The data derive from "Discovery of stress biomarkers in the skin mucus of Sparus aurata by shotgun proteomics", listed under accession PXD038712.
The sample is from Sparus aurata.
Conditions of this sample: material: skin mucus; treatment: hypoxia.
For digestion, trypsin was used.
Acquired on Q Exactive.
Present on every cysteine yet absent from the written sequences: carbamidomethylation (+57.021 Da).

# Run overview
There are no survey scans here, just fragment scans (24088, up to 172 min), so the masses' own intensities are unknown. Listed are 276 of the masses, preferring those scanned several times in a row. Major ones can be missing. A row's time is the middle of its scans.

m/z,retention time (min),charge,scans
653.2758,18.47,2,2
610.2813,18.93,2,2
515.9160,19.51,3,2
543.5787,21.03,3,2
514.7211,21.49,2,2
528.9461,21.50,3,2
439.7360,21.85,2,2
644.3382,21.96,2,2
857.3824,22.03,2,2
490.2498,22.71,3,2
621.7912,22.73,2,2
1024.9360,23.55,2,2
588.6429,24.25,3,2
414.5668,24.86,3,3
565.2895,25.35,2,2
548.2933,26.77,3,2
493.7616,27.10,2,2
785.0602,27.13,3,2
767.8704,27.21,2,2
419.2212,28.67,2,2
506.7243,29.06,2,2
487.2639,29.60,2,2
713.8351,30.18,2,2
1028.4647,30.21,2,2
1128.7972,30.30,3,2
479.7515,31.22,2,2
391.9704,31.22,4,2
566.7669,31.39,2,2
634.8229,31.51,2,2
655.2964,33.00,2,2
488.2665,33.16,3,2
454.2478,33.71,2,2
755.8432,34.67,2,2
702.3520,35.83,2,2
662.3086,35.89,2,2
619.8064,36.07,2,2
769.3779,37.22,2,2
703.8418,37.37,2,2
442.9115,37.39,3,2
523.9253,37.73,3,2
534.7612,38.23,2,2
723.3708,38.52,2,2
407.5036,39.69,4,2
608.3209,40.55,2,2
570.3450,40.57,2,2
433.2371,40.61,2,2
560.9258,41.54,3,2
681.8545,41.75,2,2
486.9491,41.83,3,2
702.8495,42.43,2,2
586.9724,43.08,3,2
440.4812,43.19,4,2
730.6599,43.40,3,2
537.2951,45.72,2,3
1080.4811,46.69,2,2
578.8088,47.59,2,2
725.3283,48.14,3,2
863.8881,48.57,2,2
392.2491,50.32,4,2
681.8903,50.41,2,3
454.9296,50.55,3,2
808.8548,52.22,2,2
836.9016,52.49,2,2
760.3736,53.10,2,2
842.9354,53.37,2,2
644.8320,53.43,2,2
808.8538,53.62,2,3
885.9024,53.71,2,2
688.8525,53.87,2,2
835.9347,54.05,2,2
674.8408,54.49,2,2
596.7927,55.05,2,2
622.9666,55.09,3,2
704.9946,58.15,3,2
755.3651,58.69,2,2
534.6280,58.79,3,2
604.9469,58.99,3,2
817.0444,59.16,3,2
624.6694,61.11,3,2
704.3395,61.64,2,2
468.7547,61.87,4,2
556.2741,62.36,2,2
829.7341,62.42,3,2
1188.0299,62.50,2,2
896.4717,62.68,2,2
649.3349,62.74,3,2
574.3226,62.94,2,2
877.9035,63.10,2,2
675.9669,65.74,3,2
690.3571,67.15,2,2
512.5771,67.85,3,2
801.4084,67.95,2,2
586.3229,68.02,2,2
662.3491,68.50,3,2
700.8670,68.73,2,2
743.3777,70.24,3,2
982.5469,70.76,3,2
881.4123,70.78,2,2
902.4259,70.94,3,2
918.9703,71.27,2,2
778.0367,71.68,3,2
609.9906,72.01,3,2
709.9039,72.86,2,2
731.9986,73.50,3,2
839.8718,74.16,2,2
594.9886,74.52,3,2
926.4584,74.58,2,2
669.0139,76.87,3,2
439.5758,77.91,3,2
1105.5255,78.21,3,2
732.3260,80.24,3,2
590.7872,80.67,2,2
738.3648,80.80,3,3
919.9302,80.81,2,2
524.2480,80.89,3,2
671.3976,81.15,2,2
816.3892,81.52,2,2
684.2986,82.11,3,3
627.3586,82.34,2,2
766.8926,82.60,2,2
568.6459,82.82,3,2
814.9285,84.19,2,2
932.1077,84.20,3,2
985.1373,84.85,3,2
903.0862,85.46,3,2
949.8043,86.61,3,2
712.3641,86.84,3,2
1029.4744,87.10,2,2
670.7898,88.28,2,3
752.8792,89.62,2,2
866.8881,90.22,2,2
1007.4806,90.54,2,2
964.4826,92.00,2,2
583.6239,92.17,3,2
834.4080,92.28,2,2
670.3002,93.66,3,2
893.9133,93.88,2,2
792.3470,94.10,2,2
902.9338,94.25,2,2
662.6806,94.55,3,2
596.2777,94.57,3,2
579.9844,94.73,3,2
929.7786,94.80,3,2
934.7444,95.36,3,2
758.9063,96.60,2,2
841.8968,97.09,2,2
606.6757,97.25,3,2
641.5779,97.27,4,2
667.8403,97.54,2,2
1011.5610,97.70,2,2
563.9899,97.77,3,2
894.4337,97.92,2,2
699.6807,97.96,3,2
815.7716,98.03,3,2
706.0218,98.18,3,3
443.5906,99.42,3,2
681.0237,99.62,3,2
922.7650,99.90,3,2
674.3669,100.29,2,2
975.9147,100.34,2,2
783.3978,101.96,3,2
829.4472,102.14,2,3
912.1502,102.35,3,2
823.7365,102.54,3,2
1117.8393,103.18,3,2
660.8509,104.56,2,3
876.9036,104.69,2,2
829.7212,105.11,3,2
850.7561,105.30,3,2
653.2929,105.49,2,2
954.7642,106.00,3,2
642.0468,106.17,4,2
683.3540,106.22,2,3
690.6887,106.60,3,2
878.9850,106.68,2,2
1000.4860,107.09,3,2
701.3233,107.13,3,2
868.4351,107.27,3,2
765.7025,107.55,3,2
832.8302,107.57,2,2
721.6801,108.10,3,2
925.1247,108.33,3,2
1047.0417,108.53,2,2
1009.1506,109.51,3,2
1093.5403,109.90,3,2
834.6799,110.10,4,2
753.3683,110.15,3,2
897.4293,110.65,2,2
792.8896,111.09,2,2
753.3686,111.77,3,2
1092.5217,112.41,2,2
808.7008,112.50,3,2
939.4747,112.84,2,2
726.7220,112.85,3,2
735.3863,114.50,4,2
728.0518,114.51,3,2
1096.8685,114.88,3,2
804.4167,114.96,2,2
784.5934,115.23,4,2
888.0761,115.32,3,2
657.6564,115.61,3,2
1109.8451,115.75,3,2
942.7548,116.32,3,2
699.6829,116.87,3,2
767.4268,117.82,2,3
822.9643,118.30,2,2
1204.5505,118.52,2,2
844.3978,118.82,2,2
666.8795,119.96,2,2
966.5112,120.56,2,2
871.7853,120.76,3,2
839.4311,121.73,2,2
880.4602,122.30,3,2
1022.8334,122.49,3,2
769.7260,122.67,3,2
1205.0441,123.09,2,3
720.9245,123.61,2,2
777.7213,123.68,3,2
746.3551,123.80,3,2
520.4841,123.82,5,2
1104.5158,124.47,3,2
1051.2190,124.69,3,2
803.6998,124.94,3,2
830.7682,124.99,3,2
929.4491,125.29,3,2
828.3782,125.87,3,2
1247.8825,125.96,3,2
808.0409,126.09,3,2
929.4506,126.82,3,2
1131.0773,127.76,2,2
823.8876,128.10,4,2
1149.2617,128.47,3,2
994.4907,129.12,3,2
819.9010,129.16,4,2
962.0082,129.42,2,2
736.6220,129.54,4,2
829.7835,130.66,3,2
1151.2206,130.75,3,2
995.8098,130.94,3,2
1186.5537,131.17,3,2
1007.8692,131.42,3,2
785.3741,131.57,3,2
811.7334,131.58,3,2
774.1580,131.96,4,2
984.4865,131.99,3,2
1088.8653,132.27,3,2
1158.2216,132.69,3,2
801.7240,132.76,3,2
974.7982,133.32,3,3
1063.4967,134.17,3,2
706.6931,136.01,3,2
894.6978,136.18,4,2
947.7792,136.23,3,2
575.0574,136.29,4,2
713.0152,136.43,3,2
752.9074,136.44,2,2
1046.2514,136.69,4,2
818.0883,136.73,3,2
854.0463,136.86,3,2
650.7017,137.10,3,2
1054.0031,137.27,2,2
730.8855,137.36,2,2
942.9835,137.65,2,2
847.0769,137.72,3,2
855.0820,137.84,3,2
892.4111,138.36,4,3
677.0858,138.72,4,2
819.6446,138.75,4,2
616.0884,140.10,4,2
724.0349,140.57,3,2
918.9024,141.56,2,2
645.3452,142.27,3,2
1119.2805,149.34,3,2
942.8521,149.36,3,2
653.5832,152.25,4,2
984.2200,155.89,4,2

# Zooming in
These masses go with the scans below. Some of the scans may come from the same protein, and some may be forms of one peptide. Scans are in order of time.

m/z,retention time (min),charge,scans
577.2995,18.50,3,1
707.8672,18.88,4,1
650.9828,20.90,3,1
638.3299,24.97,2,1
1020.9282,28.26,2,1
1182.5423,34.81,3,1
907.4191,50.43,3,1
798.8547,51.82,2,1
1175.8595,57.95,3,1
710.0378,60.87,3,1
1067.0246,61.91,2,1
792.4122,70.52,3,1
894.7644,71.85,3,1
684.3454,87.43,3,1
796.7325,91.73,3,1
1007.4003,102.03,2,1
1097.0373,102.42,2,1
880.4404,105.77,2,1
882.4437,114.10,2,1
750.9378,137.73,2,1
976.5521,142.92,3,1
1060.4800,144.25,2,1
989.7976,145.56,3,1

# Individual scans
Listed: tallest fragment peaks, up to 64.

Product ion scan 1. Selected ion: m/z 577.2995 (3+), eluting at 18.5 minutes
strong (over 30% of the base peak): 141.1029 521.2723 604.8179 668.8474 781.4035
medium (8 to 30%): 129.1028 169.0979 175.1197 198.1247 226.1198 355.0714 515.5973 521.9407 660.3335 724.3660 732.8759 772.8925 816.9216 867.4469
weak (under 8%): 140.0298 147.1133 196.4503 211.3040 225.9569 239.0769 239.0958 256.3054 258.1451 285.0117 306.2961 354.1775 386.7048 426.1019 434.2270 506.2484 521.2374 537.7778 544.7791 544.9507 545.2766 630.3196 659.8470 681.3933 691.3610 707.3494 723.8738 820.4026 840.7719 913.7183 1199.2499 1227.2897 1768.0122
Candidate: not identified

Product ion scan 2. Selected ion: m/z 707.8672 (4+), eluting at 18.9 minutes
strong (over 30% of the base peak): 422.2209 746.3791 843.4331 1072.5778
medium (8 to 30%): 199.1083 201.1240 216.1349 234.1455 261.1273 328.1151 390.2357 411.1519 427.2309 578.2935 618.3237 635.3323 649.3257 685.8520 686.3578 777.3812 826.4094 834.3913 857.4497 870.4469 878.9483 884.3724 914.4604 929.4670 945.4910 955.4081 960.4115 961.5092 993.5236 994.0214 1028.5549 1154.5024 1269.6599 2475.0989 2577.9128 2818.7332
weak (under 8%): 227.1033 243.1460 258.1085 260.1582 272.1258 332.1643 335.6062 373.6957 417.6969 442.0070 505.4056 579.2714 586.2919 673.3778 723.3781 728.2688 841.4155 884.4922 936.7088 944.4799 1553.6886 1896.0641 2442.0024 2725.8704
Candidate: TSTTARPAASKPTSTTPSGGKPPASQTSR (fairly high)
Peak annotations: [(199.1083, "int(PT)"), (216.1349, "int(SK)"), (243.1460, "int(GGK)"), (272.1258, "b3-18"), (373.6957, "y7(2+)"), (422.2209, "y8(2+)"), (427.2309, "int(PSGGK)"), (578.2935, "y5"), (586.2919, "y18(3+)"), (618.3237, "b6"), (635.3323, "y13(2+)"), (649.3257, "y6"), (685.8520, "y14(2+)"), (686.3578, "y14(2+) M+1"), (746.3791, "y7"), (826.4094, "y8-17"), (843.4331, "y8"), (857.4497, "b9"), (870.4469, "y18-17(2+)"), (878.9483, "y18(2+)"), (929.4670, "b20(2+)"), (944.4799, "b10"), (993.5236, "b21(2+)"), (994.0214, "b21(2+) M+1"), (1028.5549, "y10"), (1072.5778, "b11"), (1269.6599, "y13")]

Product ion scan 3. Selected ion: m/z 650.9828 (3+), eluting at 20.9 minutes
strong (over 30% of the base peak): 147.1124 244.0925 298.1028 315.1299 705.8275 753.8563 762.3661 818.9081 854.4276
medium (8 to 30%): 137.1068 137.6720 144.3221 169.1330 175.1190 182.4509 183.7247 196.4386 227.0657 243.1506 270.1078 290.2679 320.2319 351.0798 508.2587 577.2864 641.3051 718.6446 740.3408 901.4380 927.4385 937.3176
Candidate: DQALIEEHARQQNNER (fairly high)
Peak annotations: [(175.1190, "y1"), (227.0657, "b2-17"), (244.0925, "b2"), (298.1028, "b3-17"), (315.1299, "b3"), (508.2587, "y8(2+)"), (641.3051, "y10(2+)"), (705.8275, "y11(2+)"), (753.8563, "y12-17(2+)"), (762.3661, "y12(2+)"), (818.9081, "y13(2+)"), (854.4276, "y14(2+)"), (927.4385, "y7-17")]

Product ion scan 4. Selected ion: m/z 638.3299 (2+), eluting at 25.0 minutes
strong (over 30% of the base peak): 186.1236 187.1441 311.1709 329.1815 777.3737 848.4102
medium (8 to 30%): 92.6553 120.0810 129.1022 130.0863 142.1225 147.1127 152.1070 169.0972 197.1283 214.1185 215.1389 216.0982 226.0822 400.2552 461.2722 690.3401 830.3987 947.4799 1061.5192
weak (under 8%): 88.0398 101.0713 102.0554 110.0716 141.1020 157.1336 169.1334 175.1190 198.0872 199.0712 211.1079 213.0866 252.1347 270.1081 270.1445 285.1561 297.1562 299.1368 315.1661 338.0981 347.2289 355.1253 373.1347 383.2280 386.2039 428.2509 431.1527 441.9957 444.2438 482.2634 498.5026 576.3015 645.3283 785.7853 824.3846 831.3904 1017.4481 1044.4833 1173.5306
Candidate: LTNVASNDNSLK (high)
Peak annotations: [(88.0398, "immonium D"), (129.1022, "y1-18"), (130.0863, "y1-17"), (147.1127, "y1"), (186.1236, "int(NV-28)"), (187.1441, "a2"), (197.1283, "b2-18"), (198.0872, "int(TN-18)"), (214.1185, "int(NV)"), (215.1389, "b2"), (216.0982, "int(TN)"), (285.1561, "int(NVA)"), (297.1562, "int(TNV-18)"), (311.1709, "b3-18"), (315.1661, "int(TNV)"), (329.1815, "b3"), (347.2289, "y3"), (386.2039, "int(TNVA)"), (400.2552, "a4"), (428.2509, "b4"), (431.1527, "int(SNDN)"), (444.2438, "y4-17"), (461.2722, "y4"), (482.2634, "b5-17"), (576.3015, "y5"), (690.3401, "y6"), (777.3737, "y7"), (830.3987, "y8-18"), (831.3904, "y8-17"), (848.4102, "y8"), (947.4799, "y9"), (1061.5192, "y10")]

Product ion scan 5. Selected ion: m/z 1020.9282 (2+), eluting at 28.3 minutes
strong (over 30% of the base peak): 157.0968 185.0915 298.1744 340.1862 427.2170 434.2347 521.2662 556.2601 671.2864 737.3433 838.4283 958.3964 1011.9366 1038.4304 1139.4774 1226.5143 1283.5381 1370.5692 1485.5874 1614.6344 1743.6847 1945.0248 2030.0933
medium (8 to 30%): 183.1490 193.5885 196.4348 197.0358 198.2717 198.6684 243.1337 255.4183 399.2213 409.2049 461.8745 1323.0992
Candidate: SPLEEDSGSTGEDTDSTASR (high)
Peak annotations: [(157.0968, "a2"), (185.0915, "b2"), (243.1337, "int(LE)"), (298.1744, "b3"), (340.1862, "int(PLE)"), (399.2213, "a4"), (409.2049, "b4-18"), (427.2170, "b4"), (434.2347, "y4"), (521.2662, "y5"), (556.2601, "b5"), (671.2864, "b6"), (737.3433, "y7"), (1038.4304, "y10"), (1139.4774, "y11"), (1226.5143, "y12"), (1283.5381, "y13"), (1370.5692, "y14"), (1485.5874, "y15"), (1614.6344, "y16"), (1743.6847, "y17")]

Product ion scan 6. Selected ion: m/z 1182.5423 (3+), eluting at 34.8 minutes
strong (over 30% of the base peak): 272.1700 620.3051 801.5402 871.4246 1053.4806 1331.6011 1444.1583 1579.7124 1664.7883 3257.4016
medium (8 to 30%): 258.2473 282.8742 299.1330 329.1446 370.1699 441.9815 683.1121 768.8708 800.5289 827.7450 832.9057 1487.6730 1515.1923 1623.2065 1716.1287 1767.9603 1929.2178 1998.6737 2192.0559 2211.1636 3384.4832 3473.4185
Candidate: ASAASPSSGPAPAGAASNQDADQPAEPRDPASSQEPR (fairly high)
Peak annotations: [(272.1700, "y2"), (329.1446, "int(PSSG)"), (370.1699, "b5-18"), (620.3051, "y11(2+)"), (768.8708, "y14(2+)"), (832.9057, "y15(2+)"), (871.4246, "y8"), (1331.6011, "y26(2+)"), (1444.1583, "y29(2+)"), (1487.6730, "y30(2+)"), (1579.7124, "y32(2+)"), (1664.7883, "y15"), (3257.4016, "b35-17")]

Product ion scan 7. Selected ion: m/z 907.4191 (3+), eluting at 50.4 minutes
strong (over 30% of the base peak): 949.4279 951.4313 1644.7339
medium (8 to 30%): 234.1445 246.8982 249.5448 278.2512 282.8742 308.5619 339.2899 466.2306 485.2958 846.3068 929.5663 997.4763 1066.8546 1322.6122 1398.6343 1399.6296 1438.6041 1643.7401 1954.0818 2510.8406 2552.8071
Candidate: (+42.01)-AAPAERMEVSQGESSAKPAAEDMTSK (low)
Peak annotations: [(234.1445, "y2"), (466.2306, "y4"), (949.4279, "y9"), (997.4763, "b9"), (1322.6122, "y13"), (1398.6343, "b13"), (1399.6296, "b13 M+1"), (1643.7401, "b16"), (1644.7339, "b16 M+1")]

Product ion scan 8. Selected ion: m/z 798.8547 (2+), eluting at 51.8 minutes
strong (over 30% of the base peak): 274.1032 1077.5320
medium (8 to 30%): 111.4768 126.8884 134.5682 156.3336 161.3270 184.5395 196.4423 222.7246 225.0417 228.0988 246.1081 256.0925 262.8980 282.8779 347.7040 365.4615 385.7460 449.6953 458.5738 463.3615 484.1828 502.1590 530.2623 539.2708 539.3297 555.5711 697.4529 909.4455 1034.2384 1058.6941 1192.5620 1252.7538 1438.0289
Candidate: DGTMDPAGTCTTLTR (fairly high)
Peak annotations: [(246.1081, "a3"), (256.0925, "b3-18"), (274.1032, "b3"), (502.1590, "b5-18"), (530.2623, "y10-18(2+)"), (539.2708, "y10(2+)"), (909.4455, "y8"), (1077.5320, "y10"), (1192.5620, "y11")]

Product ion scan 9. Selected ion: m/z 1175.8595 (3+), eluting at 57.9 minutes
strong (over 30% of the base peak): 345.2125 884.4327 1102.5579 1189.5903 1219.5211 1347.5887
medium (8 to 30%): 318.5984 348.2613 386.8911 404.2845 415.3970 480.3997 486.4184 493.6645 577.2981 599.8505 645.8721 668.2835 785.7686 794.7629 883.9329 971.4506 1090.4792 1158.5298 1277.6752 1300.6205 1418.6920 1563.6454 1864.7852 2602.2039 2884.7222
Candidate: SLSMQREEEEQTDETANETQSPTETDTLPTK (fairly high)
Peak annotations: [(345.2125, "y3"), (1090.4792, "b9"), (1102.5579, "y10"), (1189.5903, "y11"), (1219.5211, "b10"), (1300.6205, "y12-17"), (1347.5887, "b11"), (1418.6920, "y13"), (1563.6454, "b13"), (1864.7852, "b16")]

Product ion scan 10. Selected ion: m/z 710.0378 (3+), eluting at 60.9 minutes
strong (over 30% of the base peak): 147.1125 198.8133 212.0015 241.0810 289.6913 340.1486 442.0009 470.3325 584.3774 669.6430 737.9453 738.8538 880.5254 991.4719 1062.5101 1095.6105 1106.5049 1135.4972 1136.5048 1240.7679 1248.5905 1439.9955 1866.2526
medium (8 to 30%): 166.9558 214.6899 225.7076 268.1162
Candidate: FQEERQSTELPAQNPILK (fairly high)
Peak annotations: [(147.1125, "y1"), (470.3325, "y4"), (584.3774, "y5"), (880.5254, "y8"), (1135.4972, "b9"), (1136.5048, "b9 M+1"), (1248.5905, "b10")]

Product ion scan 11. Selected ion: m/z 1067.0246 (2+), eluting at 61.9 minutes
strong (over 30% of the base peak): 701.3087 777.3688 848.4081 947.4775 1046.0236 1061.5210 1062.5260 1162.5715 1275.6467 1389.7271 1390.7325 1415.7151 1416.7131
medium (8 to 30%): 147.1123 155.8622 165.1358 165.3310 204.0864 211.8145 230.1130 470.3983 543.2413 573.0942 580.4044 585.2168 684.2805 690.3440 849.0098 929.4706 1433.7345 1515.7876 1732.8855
Relative to scan 4, the neutral mass is about 857.39 Da heavier. The peaks in common include scan 4's y1, y6, y7, y8, y9 and y10.
Candidate: SAAEEN(+0.98)VRLTNVASNDNSLK (low); SAAEENVRLTN(+0.98)VASNDNSLK (very low); SAAEENVRLTNVASNDNSLK picked at isotope +1 (very low)
The 1 Da shift has two readings: isotope or deamidation.
Peak annotations under the best match: [(147.1123, "y1"), (230.1130, "b3"), (585.2168, "b6-18"), (684.2805, "b7-18"), (690.3440, "y6"), (777.3688, "y7"), (848.4081, "y8"), (929.4706, "y9-18"), (947.4775, "y9"), (1061.5210, "y10"), (1062.5260, "y10 M+1"), (1162.5715, "y11"), (1275.6467, "y12")]

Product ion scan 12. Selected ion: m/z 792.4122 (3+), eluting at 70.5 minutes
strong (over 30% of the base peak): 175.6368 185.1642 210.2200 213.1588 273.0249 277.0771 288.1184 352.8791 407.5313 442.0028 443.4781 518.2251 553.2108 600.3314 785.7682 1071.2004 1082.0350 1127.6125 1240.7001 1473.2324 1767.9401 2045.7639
Candidate: LVSEAGSQAEYLGTNRVPDLQK (low)
Peak annotations: [(185.1642, "a2"), (213.1588, "b2"), (288.1184, "int(SEA)"), (600.3314, "y5"), (1082.0350, "y20(2+)"), (1127.6125, "y10"), (1240.7001, "y11")]

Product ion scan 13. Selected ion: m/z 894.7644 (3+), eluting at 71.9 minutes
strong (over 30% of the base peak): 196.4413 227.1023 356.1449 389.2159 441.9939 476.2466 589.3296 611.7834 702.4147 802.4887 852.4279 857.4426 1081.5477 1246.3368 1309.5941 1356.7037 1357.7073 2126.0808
Candidate: TTNHIVGEGGGESSPEEAEVLLSNQK (low)
Peak annotations: [(356.1449, "int(PEE)"), (389.2159, "y3"), (476.2466, "y4"), (589.3296, "y5"), (702.4147, "y6"), (852.4279, "b8"), (1356.7037, "y12"), (1357.7073, "y12 M+1")]

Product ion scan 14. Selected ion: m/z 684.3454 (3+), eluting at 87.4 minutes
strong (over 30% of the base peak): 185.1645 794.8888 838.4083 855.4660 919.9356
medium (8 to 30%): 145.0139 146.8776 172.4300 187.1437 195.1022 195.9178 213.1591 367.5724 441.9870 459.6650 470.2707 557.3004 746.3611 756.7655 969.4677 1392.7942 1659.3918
Candidate: IVYSPEEARDISSQMIGR (fairly high)
Peak annotations: [(185.1645, "a2"), (213.1591, "b2"), (746.3611, "y13(2+)"), (794.8888, "y14(2+)"), (838.4083, "y15(2+)"), (919.9356, "y16(2+)"), (969.4677, "y17(2+)")]

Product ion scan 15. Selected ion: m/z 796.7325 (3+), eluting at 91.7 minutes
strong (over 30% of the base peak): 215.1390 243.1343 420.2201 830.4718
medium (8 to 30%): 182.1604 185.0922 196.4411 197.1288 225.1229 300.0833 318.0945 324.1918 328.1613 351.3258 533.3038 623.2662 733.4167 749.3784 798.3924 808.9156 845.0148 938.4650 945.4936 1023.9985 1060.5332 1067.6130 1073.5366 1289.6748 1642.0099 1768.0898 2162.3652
Candidate: ELVDDSINNVTKDDPSLITSGR (fairly high)
Peak annotations: [(185.0922, "int(PS)"), (215.1390, "a2"), (225.1229, "b2-18"), (243.1343, "b2"), (300.0833, "int(DDS-18)"), (318.0945, "int(DDS)"), (324.1918, "b3-18"), (328.1613, "int(NNV)"), (420.2201, "y4"), (533.3038, "y5"), (733.4167, "y7"), (808.9156, "y15(2+)"), (830.4718, "y8"), (945.4936, "y9"), (1023.9985, "y19(2+)"), (1060.5332, "y10"), (1073.5366, "y20(2+)"), (1289.6748, "y12")]

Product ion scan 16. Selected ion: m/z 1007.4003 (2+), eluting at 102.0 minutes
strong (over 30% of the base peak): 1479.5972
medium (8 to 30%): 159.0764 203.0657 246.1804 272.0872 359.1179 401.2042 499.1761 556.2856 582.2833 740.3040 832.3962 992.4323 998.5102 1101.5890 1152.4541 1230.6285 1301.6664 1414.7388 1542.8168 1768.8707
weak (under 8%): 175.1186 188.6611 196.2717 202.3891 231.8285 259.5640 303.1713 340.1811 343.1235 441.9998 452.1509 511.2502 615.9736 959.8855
Candidate: SDSSSAPTECCFEFFSR (fairly high)
Peak annotations: [(159.0764, "int(SA)"), (175.1186, "y1"), (203.0657, "b2"), (272.0872, "b3-18"), (359.1179, "b4-18"), (556.2856, "y4"), (740.3040, "y11(2+)"), (832.3962, "y6"), (992.4323, "y7"), (1152.4541, "y8"), (1479.5972, "y11")]

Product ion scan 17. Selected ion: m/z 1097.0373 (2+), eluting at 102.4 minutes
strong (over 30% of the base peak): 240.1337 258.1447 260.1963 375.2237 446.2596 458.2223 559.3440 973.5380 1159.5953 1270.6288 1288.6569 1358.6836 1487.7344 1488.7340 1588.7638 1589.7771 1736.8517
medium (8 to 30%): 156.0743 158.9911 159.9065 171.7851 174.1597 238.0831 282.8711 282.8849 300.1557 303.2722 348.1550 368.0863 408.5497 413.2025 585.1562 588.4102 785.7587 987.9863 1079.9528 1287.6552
Candidate: ASVAEFTEAQGEAQSQLADLK (high)
Peak annotations: [(240.1337, "b3-18"), (258.1447, "b3"), (260.1963, "y2"), (300.1557, "int(VAE)"), (348.1550, "int(AEF)"), (375.2237, "y3"), (446.2596, "y4"), (458.2223, "b5"), (559.3440, "y5"), (973.5380, "y9"), (1159.5953, "y11"), (1270.6288, "y12-17"), (1287.6552, "y12"), (1358.6836, "y13"), (1487.7344, "y14"), (1488.7340, "y14 M+1"), (1588.7638, "y15"), (1589.7771, "y15 M+1")]

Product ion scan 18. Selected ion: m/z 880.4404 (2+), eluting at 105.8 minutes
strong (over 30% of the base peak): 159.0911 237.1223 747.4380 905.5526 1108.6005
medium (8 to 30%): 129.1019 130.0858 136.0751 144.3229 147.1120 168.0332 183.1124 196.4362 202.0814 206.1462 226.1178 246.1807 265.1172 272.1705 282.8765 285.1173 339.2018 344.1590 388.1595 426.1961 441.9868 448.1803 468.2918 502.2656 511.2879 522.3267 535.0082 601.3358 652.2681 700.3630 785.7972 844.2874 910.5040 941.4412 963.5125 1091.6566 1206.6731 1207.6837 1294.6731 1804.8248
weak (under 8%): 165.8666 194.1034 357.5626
Candidate: TYSNWPTYPQLYVK (high)
Peak annotations: [(129.1019, "y1-18"), (130.0858, "y1-17"), (136.0751, "immonium Y"), (147.1120, "y1"), (159.0911, "immonium W"), (202.0814, "int(SN)"), (226.1178, "int(PQ)"), (237.1223, "a2"), (246.1807, "y2"), (265.1172, "b2"), (339.2018, "int(PQL)"), (388.1595, "int(SNW)"), (448.1803, "b4-18"), (502.2656, "int(YPQL)"), (522.3267, "y4"), (601.3358, "int(PQLYV)"), (652.2681, "b5"), (700.3630, "int(PTYPQL)"), (747.4380, "y6"), (910.5040, "y7"), (1108.6005, "y9"), (1294.6731, "y10")]

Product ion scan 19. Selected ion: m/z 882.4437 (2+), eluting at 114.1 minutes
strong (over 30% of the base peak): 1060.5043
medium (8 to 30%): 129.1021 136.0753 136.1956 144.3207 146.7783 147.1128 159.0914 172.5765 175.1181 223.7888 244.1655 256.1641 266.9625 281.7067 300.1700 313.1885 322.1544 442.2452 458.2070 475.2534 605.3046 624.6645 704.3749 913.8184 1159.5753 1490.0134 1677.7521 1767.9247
Candidate: AALWYVPCSLQNVDK (fairly high)
Peak annotations: [(129.1021, "y1-18"), (136.0753, "immonium Y"), (147.1128, "y1"), (159.0914, "immonium W"), (256.1641, "b3"), (300.1700, "int(LW)"), (442.2452, "b4"), (458.2070, "int(PCSL)"), (475.2534, "y4"), (605.3046, "b5"), (704.3749, "b6"), (1060.5043, "y9"), (1159.5753, "y10")]

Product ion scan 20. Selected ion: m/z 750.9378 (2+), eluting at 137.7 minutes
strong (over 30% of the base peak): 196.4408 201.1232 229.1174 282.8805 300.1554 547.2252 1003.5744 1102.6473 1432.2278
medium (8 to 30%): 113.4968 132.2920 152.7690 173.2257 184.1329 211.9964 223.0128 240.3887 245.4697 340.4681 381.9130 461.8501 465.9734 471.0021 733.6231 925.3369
Candidate: EVAVVPDLFLTAVK (fairly high)
Peak annotations: [(201.1232, "a2"), (229.1174, "b2"), (300.1554, "b3"), (1003.5744, "y9"), (1102.6473, "y10")]

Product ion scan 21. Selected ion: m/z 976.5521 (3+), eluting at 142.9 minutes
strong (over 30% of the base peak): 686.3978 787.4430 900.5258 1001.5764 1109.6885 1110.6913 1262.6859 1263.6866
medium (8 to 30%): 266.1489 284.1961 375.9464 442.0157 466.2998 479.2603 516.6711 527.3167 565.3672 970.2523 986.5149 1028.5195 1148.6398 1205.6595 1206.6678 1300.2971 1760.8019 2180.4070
Candidate: AVLVSLKPSTLPSVCLGGFTITPPAVFR (fairly high)
Peak annotations: [(266.1489, "int(PPA)"), (284.1961, "b3"), (565.3672, "b6-18"), (686.3978, "y6"), (787.4430, "y7"), (900.5258, "y8"), (1001.5764, "y9"), (1109.6885, "b11"), (1110.6913, "b11 M+1"), (1148.6398, "y10"), (1205.6595, "y11"), (1206.6678, "y11 M+1"), (1262.6859, "y12"), (1263.6866, "y12 M+1")]

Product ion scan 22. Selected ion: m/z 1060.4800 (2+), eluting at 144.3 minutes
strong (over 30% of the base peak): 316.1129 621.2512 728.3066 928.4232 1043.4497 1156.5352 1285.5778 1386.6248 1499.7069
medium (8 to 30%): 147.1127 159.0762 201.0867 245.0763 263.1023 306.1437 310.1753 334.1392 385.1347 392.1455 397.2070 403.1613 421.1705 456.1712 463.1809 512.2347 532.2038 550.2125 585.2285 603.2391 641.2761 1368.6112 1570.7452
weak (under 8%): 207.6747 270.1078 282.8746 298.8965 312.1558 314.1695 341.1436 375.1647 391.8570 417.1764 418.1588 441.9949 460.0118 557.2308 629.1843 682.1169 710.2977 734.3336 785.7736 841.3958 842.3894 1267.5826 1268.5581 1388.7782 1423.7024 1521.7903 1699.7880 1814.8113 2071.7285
Candidate: SAFDEAITELDSLSEDSYK (high)
Peak annotations: [(147.1127, "y1"), (159.0762, "b2"), (201.0867, "int(EA)"), (245.0763, "int(DE)"), (263.1023, "int(FD)"), (306.1437, "b3"), (310.1753, "y2"), (314.1695, "int(EAI)"), (316.1129, "int(DEA)"), (334.1392, "int(AFD)"), (392.1455, "int(FDE)"), (397.2070, "y3"), (403.1613, "b4-18"), (421.1705, "b4"), (463.1809, "int(AFDE)"), (512.2347, "y4"), (532.2038, "b5-18"), (550.2125, "b5"), (603.2391, "b6-18"), (621.2512, "b6"), (641.2761, "y5"), (710.2977, "y6-18"), (728.3066, "y6"), (734.3336, "b7"), (841.3958, "y7"), (928.4232, "y8"), (1043.4497, "y9"), (1156.5352, "y10"), (1268.5581, "y11-17"), (1285.5778, "y11"), (1368.6112, "y12-18"), (1386.6248, "y12"), (1499.7069, "y13"), (1570.7452, "y14"), (1699.7880, "y15"), (1814.8113, "y16")]

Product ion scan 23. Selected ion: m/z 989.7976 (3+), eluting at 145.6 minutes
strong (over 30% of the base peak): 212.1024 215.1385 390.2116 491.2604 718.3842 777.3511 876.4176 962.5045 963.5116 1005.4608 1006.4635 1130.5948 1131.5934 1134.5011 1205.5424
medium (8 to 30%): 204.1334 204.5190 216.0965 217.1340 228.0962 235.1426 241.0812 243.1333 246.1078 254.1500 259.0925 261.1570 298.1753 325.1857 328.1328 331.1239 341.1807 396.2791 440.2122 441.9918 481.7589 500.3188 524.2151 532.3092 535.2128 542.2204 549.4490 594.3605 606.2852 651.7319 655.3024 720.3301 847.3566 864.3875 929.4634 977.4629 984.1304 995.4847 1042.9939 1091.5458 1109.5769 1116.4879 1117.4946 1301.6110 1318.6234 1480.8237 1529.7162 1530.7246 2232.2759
Candidate: SGTIFDNFLITNDPNLAEEVGNDTWGK (fairly high)
Peak annotations: [(204.1334, "y2"), (212.1024, "int(PN)"), (215.1385, "int(TI)"), (216.0965, "int(TN)"), (228.0962, "b3-18"), (241.0812, "int(EE-18)"), (246.1078, "b3"), (259.0925, "int(EE)"), (261.1570, "int(IF)"), (325.1857, "int(PNL)"), (331.1239, "int(TND)"), (341.1807, "b4-18"), (390.2116, "y3"), (440.2122, "int(DPNL)"), (491.2604, "y4"), (524.2151, "int(FDNF)"), (606.2852, "y5"), (720.3301, "y6"), (777.3511, "y7"), (864.3875, "b8-18"), (876.4176, "y8"), (977.4629, "b9-18"), (984.1304, "precursor-17(3+)"), (995.4847, "b9"), (1005.4608, "y9"), (1006.4635, "y9 M+1"), (1091.5458, "b10-17"), (1116.4879, "y10-18"), (1117.4946, "y10-18 M+1"), (1134.5011, "y10"), (1205.5424, "y11"), (1318.6234, "y12"), (1529.7162, "y14"), (1530.7246, "y14 M+1")]

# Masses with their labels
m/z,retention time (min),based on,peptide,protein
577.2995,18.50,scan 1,no label,-
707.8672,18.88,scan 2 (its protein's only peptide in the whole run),TSTTARPAASKPTSTTPSGGKPPASQTSR,BTB/POZ domain-containing protein (A0A671Y737) (rests on one peptide)
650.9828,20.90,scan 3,DQALIEEHARQQNNER,ACTN1
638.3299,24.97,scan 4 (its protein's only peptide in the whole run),LTNVASNDNSLK,Aquaporin-3 (T1T009) (rests on one peptide)
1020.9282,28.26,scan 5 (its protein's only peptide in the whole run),SPLEEDSGSTGEDTDSTASR,STIM1 (rests on one peptide)
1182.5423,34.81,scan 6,ASAASPSSGPAPAGAASNQDADQPAEPRDPASSQEPR,COPS7A
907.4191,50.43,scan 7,(+42.01)-AAPAERMEVSQGESSAKPAAEDMTSK (uncertain),"PRMT1, if the peptide is right"
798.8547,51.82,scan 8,DGTMDPAGTCTTLTR,SARDH
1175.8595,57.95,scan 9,SLSMQREEEEQTDETANETQSPTETDTLPTK,znf185
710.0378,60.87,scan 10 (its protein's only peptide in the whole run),FQEERQSTELPAQNPILK,SRRT (rests on one peptide)
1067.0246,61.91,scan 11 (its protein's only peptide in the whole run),SAAEEN(+0.98)VRLTNVASNDNSLK (uncertain),Aquaporin-3 (T1T009) (rests on one peptide)
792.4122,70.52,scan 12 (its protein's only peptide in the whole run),LVSEAGSQAEYLGTNRVPDLQK (uncertain),"Cytochrome c oxidase subunit 7A2-like, mitochondrial (A0A671XYV0), if the peptide is right (rests on one peptide)"
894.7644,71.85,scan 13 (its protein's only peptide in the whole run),TTNHIVGEGGGESSPEEAEVLLSNQK (uncertain),"abcc3, if the peptide is right (rests on one peptide)"
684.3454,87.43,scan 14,IVYSPEEARDISSQMIGR,SUCLA2
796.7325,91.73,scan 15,ELVDDSINNVTKDDPSLITSGR,PCMT1
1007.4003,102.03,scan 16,SDSSSAPTECCFEFFSR,C-C motif chemokine (A0A671X5H0)
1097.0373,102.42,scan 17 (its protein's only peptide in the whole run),ASVAEFTEAQGEAQSQLADLK,ckap4 (rests on one peptide)
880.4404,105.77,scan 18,TYSNWPTYPQLYVK,GLRX3
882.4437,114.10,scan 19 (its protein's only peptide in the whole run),AALWYVPCSLQNVDK,ACOT7 (rests on one peptide)
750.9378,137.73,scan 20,EVAVVPDLFLTAVK,PITRM1
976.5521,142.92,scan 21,AVLVSLKPSTLPSVCLGGFTITPPAVFR,npm1a
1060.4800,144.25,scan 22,SAFDEAITELDSLSEDSYK,YWHAE
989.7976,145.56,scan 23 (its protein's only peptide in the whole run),SGTIFDNFLITNDPNLAEEVGNDTWGK,CALR (rests on one peptide)

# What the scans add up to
- Scans 4 and 11: 2 peptides of Aquaporin-3 (T1T009). These scans cover residues 277-296 of its 302 residues.